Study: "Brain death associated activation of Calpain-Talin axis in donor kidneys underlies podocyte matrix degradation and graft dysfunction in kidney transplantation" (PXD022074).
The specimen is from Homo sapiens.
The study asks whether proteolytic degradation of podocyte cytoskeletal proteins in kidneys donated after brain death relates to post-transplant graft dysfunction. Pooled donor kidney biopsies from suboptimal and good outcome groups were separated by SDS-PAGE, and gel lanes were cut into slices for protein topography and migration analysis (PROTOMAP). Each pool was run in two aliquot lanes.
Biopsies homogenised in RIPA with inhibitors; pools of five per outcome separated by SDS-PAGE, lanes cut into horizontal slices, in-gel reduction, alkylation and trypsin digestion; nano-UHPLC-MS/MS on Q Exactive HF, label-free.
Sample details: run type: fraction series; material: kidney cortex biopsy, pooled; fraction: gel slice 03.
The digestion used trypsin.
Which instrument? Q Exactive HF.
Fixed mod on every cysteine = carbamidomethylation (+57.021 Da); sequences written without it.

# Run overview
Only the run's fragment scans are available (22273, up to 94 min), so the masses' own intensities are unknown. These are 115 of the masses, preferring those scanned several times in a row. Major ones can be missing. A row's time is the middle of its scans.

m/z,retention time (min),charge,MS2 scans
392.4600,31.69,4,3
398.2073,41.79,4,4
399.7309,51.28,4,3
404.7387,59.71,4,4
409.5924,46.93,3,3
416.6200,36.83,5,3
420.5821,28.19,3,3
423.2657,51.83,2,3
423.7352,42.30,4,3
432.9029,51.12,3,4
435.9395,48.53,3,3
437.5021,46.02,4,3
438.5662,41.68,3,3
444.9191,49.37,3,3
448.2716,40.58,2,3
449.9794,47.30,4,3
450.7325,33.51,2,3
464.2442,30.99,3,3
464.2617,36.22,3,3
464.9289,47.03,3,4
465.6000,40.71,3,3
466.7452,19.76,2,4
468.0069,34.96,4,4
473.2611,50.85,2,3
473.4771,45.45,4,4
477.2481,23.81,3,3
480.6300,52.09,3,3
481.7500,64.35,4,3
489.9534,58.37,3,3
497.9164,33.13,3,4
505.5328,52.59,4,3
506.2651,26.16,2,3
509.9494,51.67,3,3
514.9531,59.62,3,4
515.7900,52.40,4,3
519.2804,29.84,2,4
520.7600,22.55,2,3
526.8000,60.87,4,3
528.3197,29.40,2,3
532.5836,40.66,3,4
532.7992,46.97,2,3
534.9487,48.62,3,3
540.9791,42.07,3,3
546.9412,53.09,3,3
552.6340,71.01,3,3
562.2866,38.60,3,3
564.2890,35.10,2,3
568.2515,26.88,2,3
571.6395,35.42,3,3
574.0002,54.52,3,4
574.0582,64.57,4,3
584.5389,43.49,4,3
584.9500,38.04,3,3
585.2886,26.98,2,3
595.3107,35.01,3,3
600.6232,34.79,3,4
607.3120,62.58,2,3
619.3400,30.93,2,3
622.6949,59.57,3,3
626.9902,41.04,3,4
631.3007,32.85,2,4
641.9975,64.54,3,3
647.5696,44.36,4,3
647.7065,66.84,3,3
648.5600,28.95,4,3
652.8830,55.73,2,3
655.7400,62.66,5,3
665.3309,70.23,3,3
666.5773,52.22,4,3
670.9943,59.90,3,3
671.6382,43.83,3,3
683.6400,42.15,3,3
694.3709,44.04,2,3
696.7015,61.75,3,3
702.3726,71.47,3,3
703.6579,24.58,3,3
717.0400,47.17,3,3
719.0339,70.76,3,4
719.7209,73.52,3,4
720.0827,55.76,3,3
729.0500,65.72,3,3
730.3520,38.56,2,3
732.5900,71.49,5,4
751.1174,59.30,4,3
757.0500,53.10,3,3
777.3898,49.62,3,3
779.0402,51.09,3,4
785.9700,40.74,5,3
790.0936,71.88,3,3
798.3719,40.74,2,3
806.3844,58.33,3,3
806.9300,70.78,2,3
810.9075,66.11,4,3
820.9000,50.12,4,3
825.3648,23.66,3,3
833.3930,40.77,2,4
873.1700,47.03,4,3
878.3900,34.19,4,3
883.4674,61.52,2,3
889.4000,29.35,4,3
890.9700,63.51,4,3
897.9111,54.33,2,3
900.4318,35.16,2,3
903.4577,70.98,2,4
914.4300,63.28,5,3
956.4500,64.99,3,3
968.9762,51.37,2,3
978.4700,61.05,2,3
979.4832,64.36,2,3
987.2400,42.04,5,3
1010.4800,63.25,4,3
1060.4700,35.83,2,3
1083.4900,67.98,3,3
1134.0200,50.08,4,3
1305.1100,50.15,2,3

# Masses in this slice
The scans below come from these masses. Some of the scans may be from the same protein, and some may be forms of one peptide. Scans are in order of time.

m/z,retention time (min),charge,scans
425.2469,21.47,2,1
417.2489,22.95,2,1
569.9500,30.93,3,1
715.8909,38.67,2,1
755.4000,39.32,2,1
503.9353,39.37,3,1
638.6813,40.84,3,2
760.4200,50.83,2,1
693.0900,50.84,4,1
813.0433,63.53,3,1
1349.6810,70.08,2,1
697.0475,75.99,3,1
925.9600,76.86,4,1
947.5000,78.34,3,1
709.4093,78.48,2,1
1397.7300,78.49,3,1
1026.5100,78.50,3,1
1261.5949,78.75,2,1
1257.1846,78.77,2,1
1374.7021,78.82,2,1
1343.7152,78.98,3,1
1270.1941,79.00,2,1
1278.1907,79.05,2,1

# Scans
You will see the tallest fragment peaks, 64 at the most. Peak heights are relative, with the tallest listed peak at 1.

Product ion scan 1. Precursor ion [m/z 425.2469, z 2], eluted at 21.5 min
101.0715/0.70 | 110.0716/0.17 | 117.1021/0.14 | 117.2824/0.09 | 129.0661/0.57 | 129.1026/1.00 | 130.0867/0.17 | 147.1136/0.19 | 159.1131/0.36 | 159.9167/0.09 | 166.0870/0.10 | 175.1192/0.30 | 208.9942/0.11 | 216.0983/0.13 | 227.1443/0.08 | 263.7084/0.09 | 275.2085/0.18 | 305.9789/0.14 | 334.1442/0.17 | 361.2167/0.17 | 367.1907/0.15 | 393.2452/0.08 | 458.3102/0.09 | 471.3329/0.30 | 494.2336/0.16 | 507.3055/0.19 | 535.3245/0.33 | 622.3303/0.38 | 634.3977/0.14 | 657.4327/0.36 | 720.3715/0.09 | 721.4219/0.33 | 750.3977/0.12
ID: GASVM[+15.9949]IKK [99%]
From: DmX-like protein 1 (DMXL1, Q9Y485)
Assigned peaks: 101.0715 a2; 129.0661 b2; 129.1026 y1-H2O; 130.0867 y1-NH3; 147.1136 y1; 216.0983 b3; 275.2085 y2; 334.1442 internal-SVM[+15.9949]; 361.2167 y6^2+; 393.2452 precursor-CH4SO^2+; 471.3329 y4-CH4SO; 535.3245 y4; 634.3977 y5; 657.4327 y6-CH4SO; 721.4219 y6

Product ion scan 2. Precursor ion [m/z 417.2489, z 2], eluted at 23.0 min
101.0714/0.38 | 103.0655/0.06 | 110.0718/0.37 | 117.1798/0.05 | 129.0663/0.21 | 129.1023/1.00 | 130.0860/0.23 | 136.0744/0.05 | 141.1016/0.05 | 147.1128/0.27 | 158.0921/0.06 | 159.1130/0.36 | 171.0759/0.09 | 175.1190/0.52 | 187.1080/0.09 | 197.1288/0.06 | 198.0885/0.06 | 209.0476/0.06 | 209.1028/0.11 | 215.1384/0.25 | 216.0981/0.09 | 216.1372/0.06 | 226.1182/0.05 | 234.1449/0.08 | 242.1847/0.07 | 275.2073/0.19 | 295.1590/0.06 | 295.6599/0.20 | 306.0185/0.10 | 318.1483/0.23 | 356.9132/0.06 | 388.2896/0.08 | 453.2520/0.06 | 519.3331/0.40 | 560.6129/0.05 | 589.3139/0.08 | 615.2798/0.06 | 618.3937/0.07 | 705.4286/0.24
Against scan 1, the neutral mass is about 16.00 Da lighter. Recurring here: scan 1's b2, b3, y1 and y2. Shifted by that mass: that scan's y4 to 519.3331, y5 to 618.3937, y6 to 705.4286.
ID: GASVMIKK [99%]
From: DmX-like protein 1 (DMXL1, Q9Y485)
Assigned peaks: 101.0714 a2; 129.0663 b2; 129.1023 y1-H2O; 130.0860 y1-NH3; 147.1128 y1; 198.0885 b3-H2O; 216.0981 b3; 275.2073 y2; 318.1483 internal-SVM; 388.2896 y3; 519.3331 y4; 618.3937 y5; 705.4286 y6

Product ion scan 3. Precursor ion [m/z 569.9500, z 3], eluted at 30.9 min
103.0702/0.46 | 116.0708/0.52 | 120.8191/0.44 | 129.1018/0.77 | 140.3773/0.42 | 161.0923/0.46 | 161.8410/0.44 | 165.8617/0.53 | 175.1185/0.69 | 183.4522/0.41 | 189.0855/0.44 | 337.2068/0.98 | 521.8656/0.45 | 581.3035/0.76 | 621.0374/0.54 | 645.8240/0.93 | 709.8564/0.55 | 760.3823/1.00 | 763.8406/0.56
ID: STTQELMEDDRVKR [90%]
From: Epiplakin (EPPK1, P58107)
Assigned peaks: 161.0923 a2; 175.1185 y1; 189.0855 b2; 337.2068 y5^2+; 581.3035 y9^2+; 645.8240 y10^2+; 709.8564 y11^2+; 760.3823 y12^2+

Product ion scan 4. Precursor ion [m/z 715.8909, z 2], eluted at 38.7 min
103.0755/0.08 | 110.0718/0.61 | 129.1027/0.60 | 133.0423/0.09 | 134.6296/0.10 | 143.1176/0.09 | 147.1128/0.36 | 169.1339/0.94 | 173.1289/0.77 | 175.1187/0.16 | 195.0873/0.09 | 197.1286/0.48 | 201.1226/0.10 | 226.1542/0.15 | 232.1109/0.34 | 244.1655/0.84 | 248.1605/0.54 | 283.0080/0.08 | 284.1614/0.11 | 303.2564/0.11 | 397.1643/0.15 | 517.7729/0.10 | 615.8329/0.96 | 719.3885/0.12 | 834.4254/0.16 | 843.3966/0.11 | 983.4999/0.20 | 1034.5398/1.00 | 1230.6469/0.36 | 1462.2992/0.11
ID: SIPVSLDEKVDTK [99%]
From: DmX-like protein 1 (DMXL1, Q9Y485)
Assigned peaks: 129.1027 y1-H2O; 147.1128 y1; 169.1339 internal-PV-CO; 173.1289 a2; 197.1286 internal-PV; 201.1226 b2; 248.1605 y2; 284.1614 internal-PVS; 517.7729 y9^2+; 615.8329 y11^2+; 719.3885 y6; 834.4254 y7; 1034.5398 y9; 1230.6469 y11

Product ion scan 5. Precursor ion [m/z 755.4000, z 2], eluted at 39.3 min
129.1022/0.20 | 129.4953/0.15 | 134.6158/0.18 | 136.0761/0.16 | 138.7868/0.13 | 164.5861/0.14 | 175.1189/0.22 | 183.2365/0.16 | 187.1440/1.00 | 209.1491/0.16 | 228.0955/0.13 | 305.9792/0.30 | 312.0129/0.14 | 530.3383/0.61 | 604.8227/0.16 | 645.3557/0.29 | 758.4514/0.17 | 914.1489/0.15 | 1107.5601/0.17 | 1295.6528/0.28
ID: TLSTGYEIDGGKLR [99%]
From: DmX-like protein 1 (DMXL1, Q9Y485)
Assigned peaks: 136.0761 imm. Y; 175.1189 y1; 187.1440 a2; 530.3383 y5; 604.8227 y11^2+; 645.3557 y6; 758.4514 y7; 1107.5601 y10; 1295.6528 y12

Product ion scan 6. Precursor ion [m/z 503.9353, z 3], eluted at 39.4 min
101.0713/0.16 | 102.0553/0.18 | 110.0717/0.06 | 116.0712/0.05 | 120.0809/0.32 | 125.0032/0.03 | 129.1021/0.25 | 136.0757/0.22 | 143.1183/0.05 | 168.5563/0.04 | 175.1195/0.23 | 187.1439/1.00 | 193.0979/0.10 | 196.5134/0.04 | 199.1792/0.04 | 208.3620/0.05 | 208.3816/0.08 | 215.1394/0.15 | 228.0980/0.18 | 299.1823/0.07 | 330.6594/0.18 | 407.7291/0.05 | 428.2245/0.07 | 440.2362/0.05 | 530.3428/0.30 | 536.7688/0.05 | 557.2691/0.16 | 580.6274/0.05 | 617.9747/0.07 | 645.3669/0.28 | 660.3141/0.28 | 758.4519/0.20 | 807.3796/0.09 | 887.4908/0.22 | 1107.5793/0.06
Same neutral mass as scan 5, in a different charge state and at about the same time. Shared peaks include scan 5's y1, y5, y6, y7 and y10.
ID: TLSTGYEIDGGKLR [99%]
From: DmX-like protein 1 (DMXL1, Q9Y485)
Assigned peaks: 102.0553 imm. E; 136.0757 imm. Y; 175.1195 y1; 187.1439 a2; 215.1394 b2; 530.3428 y5; 645.3669 y6; 758.4519 y7; 887.4908 y8; 1107.5793 y10

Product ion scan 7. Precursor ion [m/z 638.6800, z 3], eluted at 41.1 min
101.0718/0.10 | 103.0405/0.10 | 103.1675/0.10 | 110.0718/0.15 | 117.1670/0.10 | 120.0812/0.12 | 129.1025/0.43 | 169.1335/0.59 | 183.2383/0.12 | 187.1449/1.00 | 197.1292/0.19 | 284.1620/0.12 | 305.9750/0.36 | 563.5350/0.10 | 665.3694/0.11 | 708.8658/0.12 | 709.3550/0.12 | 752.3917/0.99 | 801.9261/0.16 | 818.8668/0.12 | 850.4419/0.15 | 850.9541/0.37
ID: TLPVSSLVEEGEKQNKR [90%]
From: DmX-like protein 1 (DMXL1, Q9Y485)
Assigned peaks: 101.0718 imm. Q; 187.1449 a2; 197.1292 b2-H2O; 284.1620 internal-PVS; 665.3694 y11^2+; 708.8658 y12^2+; 752.3917 y13^2+; 801.9261 y14^2+; 850.4419 y15^2+

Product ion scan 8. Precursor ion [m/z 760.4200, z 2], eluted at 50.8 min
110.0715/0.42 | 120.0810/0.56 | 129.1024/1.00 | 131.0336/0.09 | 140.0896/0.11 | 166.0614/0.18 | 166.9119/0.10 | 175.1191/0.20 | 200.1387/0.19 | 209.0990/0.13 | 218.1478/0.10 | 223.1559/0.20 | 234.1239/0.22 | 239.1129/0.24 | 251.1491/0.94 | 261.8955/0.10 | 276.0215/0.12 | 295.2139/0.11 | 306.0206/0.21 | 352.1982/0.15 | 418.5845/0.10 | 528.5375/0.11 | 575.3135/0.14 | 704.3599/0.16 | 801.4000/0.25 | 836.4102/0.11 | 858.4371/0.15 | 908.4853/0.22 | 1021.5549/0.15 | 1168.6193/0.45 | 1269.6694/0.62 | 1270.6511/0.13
ID: LHTFLTTSLPAYR [90%]
From: DmX-like protein 1 (DMXL1, Q9Y485)
Assigned peaks: 110.0715 imm. H; 120.0810 imm. F; 175.1191 y1; 223.1559 a2; 239.1129 internal-HT; 251.1491 b2; 352.1982 b3; 908.4853 y8; 1021.5549 y9; 1168.6193 y10; 1269.6694 y11

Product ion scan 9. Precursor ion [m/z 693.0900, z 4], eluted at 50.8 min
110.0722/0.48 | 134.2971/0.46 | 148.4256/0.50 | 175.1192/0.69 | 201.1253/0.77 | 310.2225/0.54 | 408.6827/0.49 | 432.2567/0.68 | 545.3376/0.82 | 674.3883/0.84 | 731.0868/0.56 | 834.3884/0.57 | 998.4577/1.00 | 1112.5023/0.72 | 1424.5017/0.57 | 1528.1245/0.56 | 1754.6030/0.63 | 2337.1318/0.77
ID: DSEHIDDETRRALEAEQVEITVGR via the M+1 peak [90%]
From: Epiplakin (EPPK1, P58107)
Assigned peaks: 110.0722 imm. H; 175.1192 y1; 201.1253 internal-TV; 432.2567 y4; 545.3376 y5; 674.3883 y6; 834.3884 b14^2+; 998.4577 b17^2+; 1112.5023 b19^2+; 2337.1318 b20

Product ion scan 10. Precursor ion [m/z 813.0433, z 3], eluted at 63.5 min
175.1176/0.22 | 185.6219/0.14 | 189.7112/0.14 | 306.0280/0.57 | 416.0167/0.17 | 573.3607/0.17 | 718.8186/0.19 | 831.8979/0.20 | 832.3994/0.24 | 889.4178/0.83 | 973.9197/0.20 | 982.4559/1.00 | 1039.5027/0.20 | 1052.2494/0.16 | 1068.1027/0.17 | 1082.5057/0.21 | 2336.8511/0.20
ID: DGTSLWDLLSSCHFTEEQRR [90%]
From: Epiplakin (EPPK1, P58107)
Assigned peaks: 175.1176 y1; 718.8186 y11^2+; 831.8979 y13^2+; 832.3994 y13^2+ 13C; 889.4178 y14^2+; 982.4559 y15^2+; 1082.5057 y17^2+

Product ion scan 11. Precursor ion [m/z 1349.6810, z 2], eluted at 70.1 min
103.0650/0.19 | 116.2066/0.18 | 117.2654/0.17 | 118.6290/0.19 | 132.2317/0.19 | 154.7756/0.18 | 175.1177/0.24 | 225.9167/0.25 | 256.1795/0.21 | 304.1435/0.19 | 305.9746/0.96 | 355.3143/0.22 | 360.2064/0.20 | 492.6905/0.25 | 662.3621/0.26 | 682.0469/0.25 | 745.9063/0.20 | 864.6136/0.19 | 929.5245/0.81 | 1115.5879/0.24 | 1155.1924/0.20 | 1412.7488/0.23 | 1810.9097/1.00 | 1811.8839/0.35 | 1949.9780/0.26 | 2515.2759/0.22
ID: TGSLDEALTPNTSPAQWPGITCLIR [60%]; else something else [40%]
From: DmX-like protein 1 (DMXL1, Q9Y485), if the peptide is right
Assigned peaks: 175.1177 y1; 662.3621 y5; 929.5245 y8; 1115.5879 y9; 1810.9097 y16

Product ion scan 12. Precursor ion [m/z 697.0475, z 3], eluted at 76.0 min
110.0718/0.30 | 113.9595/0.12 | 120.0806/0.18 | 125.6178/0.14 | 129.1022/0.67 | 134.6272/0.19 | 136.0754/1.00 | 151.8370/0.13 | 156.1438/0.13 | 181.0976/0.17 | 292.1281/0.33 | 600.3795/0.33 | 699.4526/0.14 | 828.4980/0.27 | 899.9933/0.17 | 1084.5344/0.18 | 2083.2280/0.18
ID: YQLYHWLEKEVIALQR [90%]
From: DmX-like protein 1 (DMXL1, Q9Y485)
Assigned peaks: 110.0718 imm. H; 136.0754 imm. Y; 292.1281 b2; 600.3795 y5; 699.4526 y6; 828.4980 y7

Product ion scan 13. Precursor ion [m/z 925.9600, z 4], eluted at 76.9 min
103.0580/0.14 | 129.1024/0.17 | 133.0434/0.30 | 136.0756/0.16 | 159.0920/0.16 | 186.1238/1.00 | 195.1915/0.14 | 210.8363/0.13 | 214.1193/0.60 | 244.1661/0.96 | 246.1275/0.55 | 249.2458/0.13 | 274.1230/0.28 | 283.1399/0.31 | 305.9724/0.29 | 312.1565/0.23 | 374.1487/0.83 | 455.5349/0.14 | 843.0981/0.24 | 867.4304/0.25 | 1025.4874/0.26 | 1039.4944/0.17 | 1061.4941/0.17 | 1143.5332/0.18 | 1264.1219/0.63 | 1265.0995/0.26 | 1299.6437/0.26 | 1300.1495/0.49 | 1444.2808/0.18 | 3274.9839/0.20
ID: NVCLWDTLVAPANSLVHAFTCHDSGATVLAYAPK via the M+2 peak [60%]; else something else [40%]
From: DmX-like protein 1 (DMXL1, Q9Y485), if the peptide is right
Assigned peaks: 129.1024 y1-H2O; 133.0434 imm. C(cam); 136.0756 imm. Y; 159.0920 imm. W; 186.1238 a2; 214.1193 b2; 244.1661 y2; 246.1275 internal-CL-CO; 274.1230 internal-CL; 283.1399 internal-PAN; 374.1487 b3; 843.0981 y24^3+; 1264.1219 y24^2+; 1299.6437 y25^2+; 1300.1495 y25^2+ 13C

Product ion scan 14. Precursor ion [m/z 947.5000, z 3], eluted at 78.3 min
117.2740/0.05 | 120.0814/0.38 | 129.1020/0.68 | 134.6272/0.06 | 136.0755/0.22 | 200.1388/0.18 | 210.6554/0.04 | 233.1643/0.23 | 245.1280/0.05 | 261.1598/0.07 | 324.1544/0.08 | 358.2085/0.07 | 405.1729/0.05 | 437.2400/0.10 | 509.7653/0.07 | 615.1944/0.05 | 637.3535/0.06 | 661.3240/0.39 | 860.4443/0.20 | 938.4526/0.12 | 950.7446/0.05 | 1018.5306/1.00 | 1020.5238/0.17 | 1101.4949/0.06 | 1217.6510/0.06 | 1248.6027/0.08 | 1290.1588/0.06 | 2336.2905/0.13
ID: FIPPELSIWDYFIAKPFLPSSQSR via the M+2 peak [60%]; else something else [40%]
From: DmX-like protein 1 (DMXL1, Q9Y485), if the peptide is right
Assigned peaks: 120.0814 imm. F; 136.0755 imm. Y; 200.1388 internal-AK; 233.1643 a2; 245.1280 y2-NH3; 261.1598 b2; 324.1544 internal-PPE; 358.2085 b3; 437.2400 internal-IPPE; 509.7653 y9^2+; 637.3535 internal-PPELSI; 661.3240 y6; 1018.5306 y9; 1217.6510 y11

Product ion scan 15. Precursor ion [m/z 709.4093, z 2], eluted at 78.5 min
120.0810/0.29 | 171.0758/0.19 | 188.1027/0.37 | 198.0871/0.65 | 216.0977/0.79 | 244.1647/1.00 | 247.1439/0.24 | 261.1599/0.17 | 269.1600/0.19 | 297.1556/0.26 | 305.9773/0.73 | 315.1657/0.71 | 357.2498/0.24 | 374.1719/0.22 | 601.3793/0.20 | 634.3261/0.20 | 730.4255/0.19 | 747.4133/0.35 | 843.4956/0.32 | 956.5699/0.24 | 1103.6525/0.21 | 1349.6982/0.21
ID: NTVFLIEMLLPK [99%]
From: Diamine oxidase [copper-containing] (AOC1, P19801)
Assigned peaks: 120.0810 imm. F; 188.1027 a2; 198.0871 b2-H2O; 216.0977 b2; 244.1647 y2; 247.1439 internal-VF; 261.1599 internal-FL; 297.1556 b3-H2O; 315.1657 b3; 357.2498 y3; 374.1719 internal-IEM; 601.3793 y5; 730.4255 y6; 843.4956 y7; 956.5699 y8; 1103.6525 y9

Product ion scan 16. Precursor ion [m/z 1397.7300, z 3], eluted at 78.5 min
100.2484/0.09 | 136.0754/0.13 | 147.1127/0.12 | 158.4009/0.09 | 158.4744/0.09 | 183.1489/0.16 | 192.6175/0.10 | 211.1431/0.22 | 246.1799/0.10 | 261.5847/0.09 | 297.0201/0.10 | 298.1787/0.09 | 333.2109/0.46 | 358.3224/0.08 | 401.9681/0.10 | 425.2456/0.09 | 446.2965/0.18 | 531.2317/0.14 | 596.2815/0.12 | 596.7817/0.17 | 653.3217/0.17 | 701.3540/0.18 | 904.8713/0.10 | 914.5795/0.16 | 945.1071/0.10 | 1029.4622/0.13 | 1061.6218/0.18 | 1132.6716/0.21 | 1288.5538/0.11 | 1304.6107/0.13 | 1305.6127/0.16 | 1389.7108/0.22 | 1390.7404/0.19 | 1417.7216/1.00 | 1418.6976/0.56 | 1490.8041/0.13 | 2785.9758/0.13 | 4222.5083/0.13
ID: CVRDPETGLYLLPLSSTQSPLVDSATQQAFQNLLLSVK via the M+2 peak [30%]; else CVRDPETGLYLLPLSSTQSPLVDSATQQ[+0.9840]AFQNLLLSVK via the M+1 peak [25%]; else CVRDPETGLYLLPLSSTQSPLVDSATQ[+0.9840]QAFQNLLLSVK via the M+1 peak [25%]; else CVRDPETGLYLLPLSSTQ[+0.9840]SPLVDSATQQAFQNLLLSVK via the M+1 peak [5%]
From: Epiplakin (EPPK1, P58107)
Assigned peaks (top candidate): 136.0754 imm. Y; 147.1127 y1; 183.1489 internal-LP-CO; 211.1431 internal-LP; 246.1799 y2; 333.2109 y3; 446.2965 y4; 531.2317 b4; 596.2815 b10^2+; 596.7817 b10^2+ 13C; 914.5795 y8; 1061.6218 y9; 1132.6716 y10; 1304.6107 b11; 1305.6127 b11 13C; 1389.7108 a12; 1417.7216 b12; 1490.8041 y28-H2O^2+

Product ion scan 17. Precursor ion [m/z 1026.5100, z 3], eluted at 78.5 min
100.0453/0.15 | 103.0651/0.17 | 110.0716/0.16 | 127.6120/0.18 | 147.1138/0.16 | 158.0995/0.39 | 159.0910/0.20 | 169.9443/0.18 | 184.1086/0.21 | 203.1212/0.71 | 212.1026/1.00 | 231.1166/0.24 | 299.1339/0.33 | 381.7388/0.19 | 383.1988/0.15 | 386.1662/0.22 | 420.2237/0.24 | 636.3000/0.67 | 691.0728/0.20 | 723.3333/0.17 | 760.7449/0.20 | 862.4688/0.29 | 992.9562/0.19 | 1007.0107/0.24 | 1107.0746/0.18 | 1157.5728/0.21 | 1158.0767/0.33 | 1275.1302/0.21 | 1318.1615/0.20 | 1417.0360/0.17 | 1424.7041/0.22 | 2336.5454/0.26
ID: MVPN[+0.9840]SSFTSLSSAAIDHQIEVLLSEWSK [50%]; else MVPNSSFTSLSSAAIDHQIEVLLSEWSK via the M+1 peak [35%]
From: DmX-like protein 1 (DMXL1, Q9Y485)
Assigned peaks (top candidate): 110.0716 imm. H; 147.1138 y1; 159.0910 imm. W; 203.1212 a2; 231.1166 b2; 420.2237 y3; 636.3000 y5; 862.4688 y7; 1007.0107 y18^2+; 1107.0746 y20^2+; 1318.1615 y24^2+

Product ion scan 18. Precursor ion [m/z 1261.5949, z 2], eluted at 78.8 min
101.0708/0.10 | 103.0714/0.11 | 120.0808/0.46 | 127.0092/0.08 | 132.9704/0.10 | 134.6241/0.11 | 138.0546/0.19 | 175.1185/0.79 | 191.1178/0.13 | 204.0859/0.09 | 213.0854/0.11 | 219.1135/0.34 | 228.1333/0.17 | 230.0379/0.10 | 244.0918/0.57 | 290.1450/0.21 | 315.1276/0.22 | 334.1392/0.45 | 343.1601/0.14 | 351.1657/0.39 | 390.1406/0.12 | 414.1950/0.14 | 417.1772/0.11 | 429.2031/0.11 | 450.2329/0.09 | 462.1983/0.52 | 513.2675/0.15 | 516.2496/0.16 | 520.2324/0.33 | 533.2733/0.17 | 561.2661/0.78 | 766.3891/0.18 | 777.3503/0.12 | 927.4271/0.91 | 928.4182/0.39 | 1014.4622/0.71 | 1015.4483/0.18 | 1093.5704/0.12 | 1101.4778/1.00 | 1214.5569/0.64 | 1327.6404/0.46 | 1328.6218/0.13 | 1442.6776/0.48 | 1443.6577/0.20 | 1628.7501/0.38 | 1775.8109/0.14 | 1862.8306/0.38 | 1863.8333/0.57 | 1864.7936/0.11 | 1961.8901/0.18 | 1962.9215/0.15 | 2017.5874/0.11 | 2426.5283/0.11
ID: FADQVVSFWDLLSSPYFTEDR [99%]
From: Epiplakin (EPPK1, P58107)
Assigned peaks: 101.0708 imm. Q; 120.0808 imm. F; 175.1185 y1; 191.1178 a2; 219.1135 b2; 228.1333 internal-QV; 244.0918 internal-DQ; 290.1450 y2; 315.1276 internal-ADQ; 334.1392 b3; 343.1601 internal-DQV; 414.1950 internal-ADQV; 462.1983 b4; 520.2324 y4; 533.2733 a5; 561.2661 b5; 927.4271 y7; 1014.4622 y8; 1101.4778 y9; 1214.5569 y10; 1327.6404 y11; 1442.6776 y12; 1628.7501 y13; 1775.8109 y14; 1862.8306 y15; 1863.8333 y15 13C; 1961.8901 y16

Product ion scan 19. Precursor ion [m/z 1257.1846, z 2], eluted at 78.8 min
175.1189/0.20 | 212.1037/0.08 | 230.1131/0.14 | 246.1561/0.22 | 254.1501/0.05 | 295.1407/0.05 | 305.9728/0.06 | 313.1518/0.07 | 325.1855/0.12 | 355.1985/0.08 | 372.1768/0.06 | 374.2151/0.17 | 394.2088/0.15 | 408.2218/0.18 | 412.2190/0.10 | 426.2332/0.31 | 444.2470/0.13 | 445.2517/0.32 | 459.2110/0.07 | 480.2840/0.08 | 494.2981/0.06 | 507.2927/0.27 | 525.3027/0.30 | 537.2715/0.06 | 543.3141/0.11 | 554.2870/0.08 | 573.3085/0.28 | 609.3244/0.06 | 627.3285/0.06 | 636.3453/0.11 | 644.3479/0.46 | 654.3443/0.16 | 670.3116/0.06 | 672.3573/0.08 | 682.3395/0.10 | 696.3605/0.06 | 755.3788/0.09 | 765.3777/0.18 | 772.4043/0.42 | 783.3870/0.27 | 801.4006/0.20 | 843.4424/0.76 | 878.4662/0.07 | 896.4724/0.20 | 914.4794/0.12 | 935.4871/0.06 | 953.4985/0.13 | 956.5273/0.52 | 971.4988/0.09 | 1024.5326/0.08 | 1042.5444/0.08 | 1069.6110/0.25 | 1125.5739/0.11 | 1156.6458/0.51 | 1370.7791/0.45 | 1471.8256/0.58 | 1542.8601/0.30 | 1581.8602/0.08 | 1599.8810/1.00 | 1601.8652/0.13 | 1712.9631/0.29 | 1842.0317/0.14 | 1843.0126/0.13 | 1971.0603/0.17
ID: AGTLTVEELGATLTSLLAQAQAQAR [99%]
From: Epiplakin (EPPK1, P58107)
Assigned peaks: 175.1189 y1; 212.1037 b3-H2O; 230.1131 b3; 246.1561 y2; 325.1855 b4-H2O; 372.1768 internal-EEL; 374.2151 y3; 426.2332 b5-H2O; 444.2470 b5; 445.2517 y4; 459.2110 internal-TVEE; 525.3027 b6-H2O; 543.3141 b6; 573.3085 y5; 627.3285 y6-NH3; 644.3479 y6; 654.3443 b7-H2O; 672.3573 b7; 755.3788 y7-NH3; 772.4043 y7; 783.3870 b8-H2O; 801.4006 b8; 843.4424 y8; 896.4724 b9-H2O; 914.4794 b9; 953.4985 b10-H2O; 956.5273 y9; 971.4988 b10; 1024.5326 b11-H2O; 1042.5444 b11; 1069.6110 y10; 1125.5739 b12-H2O; 1156.6458 y11; 1370.7791 y13; 1471.8256 y14; 1542.8601 y15; 1581.8602 y16-H2O; 1599.8810 y16; 1712.9631 y17; 1971.0603 y19

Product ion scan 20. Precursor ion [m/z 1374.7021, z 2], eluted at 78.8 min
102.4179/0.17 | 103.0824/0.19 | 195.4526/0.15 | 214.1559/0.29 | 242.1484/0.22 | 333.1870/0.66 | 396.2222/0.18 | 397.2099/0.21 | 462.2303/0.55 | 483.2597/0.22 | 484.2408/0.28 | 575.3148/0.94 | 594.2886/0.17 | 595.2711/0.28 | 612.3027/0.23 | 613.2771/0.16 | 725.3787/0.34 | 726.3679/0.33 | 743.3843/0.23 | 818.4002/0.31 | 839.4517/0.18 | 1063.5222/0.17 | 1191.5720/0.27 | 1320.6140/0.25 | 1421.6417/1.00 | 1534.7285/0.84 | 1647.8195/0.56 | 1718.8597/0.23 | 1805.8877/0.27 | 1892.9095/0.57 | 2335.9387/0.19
ID: QITASELLSSAIITEEMLQDLETGR [99%]
From: Epiplakin (EPPK1, P58107)
Assigned peaks: 214.1559 a2; 242.1484 b2; 333.1870 y3; 396.2222 b4-H2O; 397.2099 b4-NH3; 462.2303 y4; 483.2597 b5-H2O; 484.2408 b5-NH3; 575.3148 y5; 612.3027 b6-H2O; 613.2771 b6-NH3; 725.3787 b7-H2O; 726.3679 b7-NH3; 743.3843 b7; 818.4002 y7; 839.4517 b8-NH3; 1191.5720 y10; 1320.6140 y11; 1421.6417 y12; 1534.7285 y13; 1647.8195 y14; 1718.8597 y15; 1805.8877 y16; 1892.9095 y17

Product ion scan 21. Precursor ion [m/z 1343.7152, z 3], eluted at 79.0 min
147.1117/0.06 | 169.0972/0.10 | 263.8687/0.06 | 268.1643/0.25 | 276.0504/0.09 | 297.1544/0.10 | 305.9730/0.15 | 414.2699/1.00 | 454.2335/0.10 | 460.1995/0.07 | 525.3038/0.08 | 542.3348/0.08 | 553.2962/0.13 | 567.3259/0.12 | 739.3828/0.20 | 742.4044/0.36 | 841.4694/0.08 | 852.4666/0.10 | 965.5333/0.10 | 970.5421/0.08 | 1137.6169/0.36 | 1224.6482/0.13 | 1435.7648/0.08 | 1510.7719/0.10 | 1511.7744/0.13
ID: GEVPAVWLLDAGIITQETLEALAQGTQSPAQVAEQPAVK [90%]
From: Epiplakin (EPPK1, P58107)
Assigned peaks: 147.1117 y1; 169.0972 internal-PA; 268.1643 internal-VPA; 297.1544 internal-PAQ; 414.2699 y4; 454.2335 b5; 460.1995 internal-TQET; 525.3038 y5-NH3; 542.3348 y5; 553.2962 b6; 567.3259 internal-PAVWL; 739.3828 b7; 742.4044 y7; 841.4694 y8; 852.4666 b8; 965.5333 b9; 1137.6169 y11; 1224.6482 y12; 1435.7648 y14-H2O; 1510.7719 y15; 1511.7744 y15 13C

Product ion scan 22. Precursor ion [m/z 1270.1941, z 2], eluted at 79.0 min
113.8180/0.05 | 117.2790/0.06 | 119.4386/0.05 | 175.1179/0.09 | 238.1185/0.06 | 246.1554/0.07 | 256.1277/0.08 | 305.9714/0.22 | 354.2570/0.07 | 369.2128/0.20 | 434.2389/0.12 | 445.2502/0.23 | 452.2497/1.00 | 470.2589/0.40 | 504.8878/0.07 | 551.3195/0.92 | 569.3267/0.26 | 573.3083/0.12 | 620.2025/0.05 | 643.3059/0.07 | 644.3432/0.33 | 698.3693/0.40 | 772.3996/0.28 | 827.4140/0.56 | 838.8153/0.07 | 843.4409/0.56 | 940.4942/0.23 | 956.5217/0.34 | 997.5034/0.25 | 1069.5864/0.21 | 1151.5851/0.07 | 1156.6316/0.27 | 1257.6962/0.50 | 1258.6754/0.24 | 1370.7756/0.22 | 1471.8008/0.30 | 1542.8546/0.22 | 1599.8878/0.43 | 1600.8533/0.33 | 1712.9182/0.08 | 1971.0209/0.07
Compared with scan 19, this peptide measures about 26.02 Da heavier. Recurring here: that scan's y8, y9, y11, y13, y14, y15, y16 and y19. Shifted by that mass: scan 19's b3 to 256.1277, b5 to 470.2589, b6 to 569.3267, b7 to 698.3693, b8 to 827.4140.
ID: [+26.0157]-AGTLTVEELGATLTSLLAQAQAQAR [90%]
From: Epiplakin (EPPK1, P58107)
Assigned peaks: 175.1179 y1; 238.1185 b3-H2O; 246.1554 y2; 256.1277 b3; 369.2128 b4; 445.2502 y4; 452.2497 b5-H2O; 470.2589 b5; 551.3195 b6-H2O; 569.3267 b6; 573.3083 y5; 644.3432 y6; 698.3693 b7; 772.3996 y7; 827.4140 b8; 843.4409 y8; 940.4942 b9; 956.5217 y9; 1151.5851 b12-H2O; 1156.6316 y11; 1257.6962 y12; 1370.7756 y13; 1471.8008 y14; 1542.8546 y15; 1599.8878 y16; 1971.0209 y19

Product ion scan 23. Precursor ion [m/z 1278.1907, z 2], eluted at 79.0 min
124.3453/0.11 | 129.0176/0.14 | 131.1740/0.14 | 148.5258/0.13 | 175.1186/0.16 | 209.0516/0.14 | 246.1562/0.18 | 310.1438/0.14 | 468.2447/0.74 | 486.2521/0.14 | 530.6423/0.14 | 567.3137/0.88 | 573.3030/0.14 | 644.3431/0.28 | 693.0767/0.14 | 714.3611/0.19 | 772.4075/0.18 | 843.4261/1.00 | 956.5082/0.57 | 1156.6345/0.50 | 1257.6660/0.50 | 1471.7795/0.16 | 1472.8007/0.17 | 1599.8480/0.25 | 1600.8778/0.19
Against scan 19, this peptide measures about 42.01 Da heavier. Recurring here: that scan's y1, y2, y5, y6, y7 and y11. Moved by the same mass: scan 19's b5 to 486.2521, b7 to 714.3611, b8 to 843.4261, b9 to 956.5082.
ID: [+42.0106]-AGTLTVEELGATLTSLLAQAQAQAR [85%]; else something else [15%]
From: Epiplakin (EPPK1, P58107)
Assigned peaks: 175.1186 y1; 246.1562 y2; 468.2447 b5-H2O; 486.2521 b5; 567.3137 b6-H2O; 573.3030 y5; 644.3431 y6; 714.3611 b7; 772.4075 y7; 843.4261 b8; 956.5082 b9; 1156.6345 y11; 1257.6660 y12; 1599.8480 b16

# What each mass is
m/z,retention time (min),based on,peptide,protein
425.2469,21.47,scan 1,GASVM[+15.9949]IKK,DMXL1
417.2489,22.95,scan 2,GASVMIKK,DMXL1
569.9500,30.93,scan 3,STTQELMEDDRVKR,EPPK1
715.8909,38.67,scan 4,SIPVSLDEKVDTK,DMXL1
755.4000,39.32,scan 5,TLSTGYEIDGGKLR,DMXL1
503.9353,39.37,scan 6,TLSTGYEIDGGKLR,DMXL1
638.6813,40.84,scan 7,TLPVSSLVEEGEKQNKR,DMXL1
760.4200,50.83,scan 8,LHTFLTTSLPAYR,DMXL1
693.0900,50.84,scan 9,DSEHIDDETRRALEAEQVEITVGR via the M+1 peak,EPPK1
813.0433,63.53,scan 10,DGTSLWDLLSSCHFTEEQRR,EPPK1
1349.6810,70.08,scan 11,TGSLDEALTPNTSPAQWPGITCLIR (uncertain),"DMXL1, if the peptide is right"
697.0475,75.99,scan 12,YQLYHWLEKEVIALQR,DMXL1
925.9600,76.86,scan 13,NVCLWDTLVAPANSLVHAFTCHDSGATVLAYAPK via the M+2 peak (uncertain),"DMXL1, if the peptide is right"
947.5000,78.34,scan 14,FIPPELSIWDYFIAKPFLPSSQSR via the M+2 peak (uncertain),"DMXL1, if the peptide is right"
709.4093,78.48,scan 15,NTVFLIEMLLPK,AOC1
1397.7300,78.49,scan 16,CVRDPETGLYLLPLSSTQSPLVDSATQQAFQNLLLSVK via the M+2 peak (uncertain),EPPK1
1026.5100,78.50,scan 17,MVPN[+0.9840]SSFTSLSSAAIDHQIEVLLSEWSK (uncertain),DMXL1
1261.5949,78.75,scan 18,FADQVVSFWDLLSSPYFTEDR,EPPK1
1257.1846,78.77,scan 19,AGTLTVEELGATLTSLLAQAQAQAR,EPPK1
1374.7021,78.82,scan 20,QITASELLSSAIITEEMLQDLETGR,EPPK1
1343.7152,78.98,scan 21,GEVPAVWLLDAGIITQETLEALAQGTQSPAQVAEQPAVK,EPPK1
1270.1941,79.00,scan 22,[+26.0157]-AGTLTVEELGATLTSLLAQAQAQAR,EPPK1
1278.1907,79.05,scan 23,[+42.0106]-AGTLTVEELGATLTSLLAQAQAQAR,EPPK1

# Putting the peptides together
- Scans 1, 2, 4, 5, 6, 7, 8, 12 and 17: 7 peptides of DmX-like protein 1 (DMXL1, Q9Y485). These scans cover residues 461-488, 891-903, 1549-1561, 2043-2072, 2376-2392 and 2735-2742 of its 3027 residues. Scans 11, 13 and 14 may belong here too.
- Scans 3, 9, 10, 16, 18, 19, 20, 21, 22 and 23: 8 peptides of Epiplakin (EPPK1, P58107). These scans cover residues 785-822, 1140-1159, 1201-1239, 1789-1809, 2091-2114, 2180-2218 and 2477-2501 of its 5088 residues.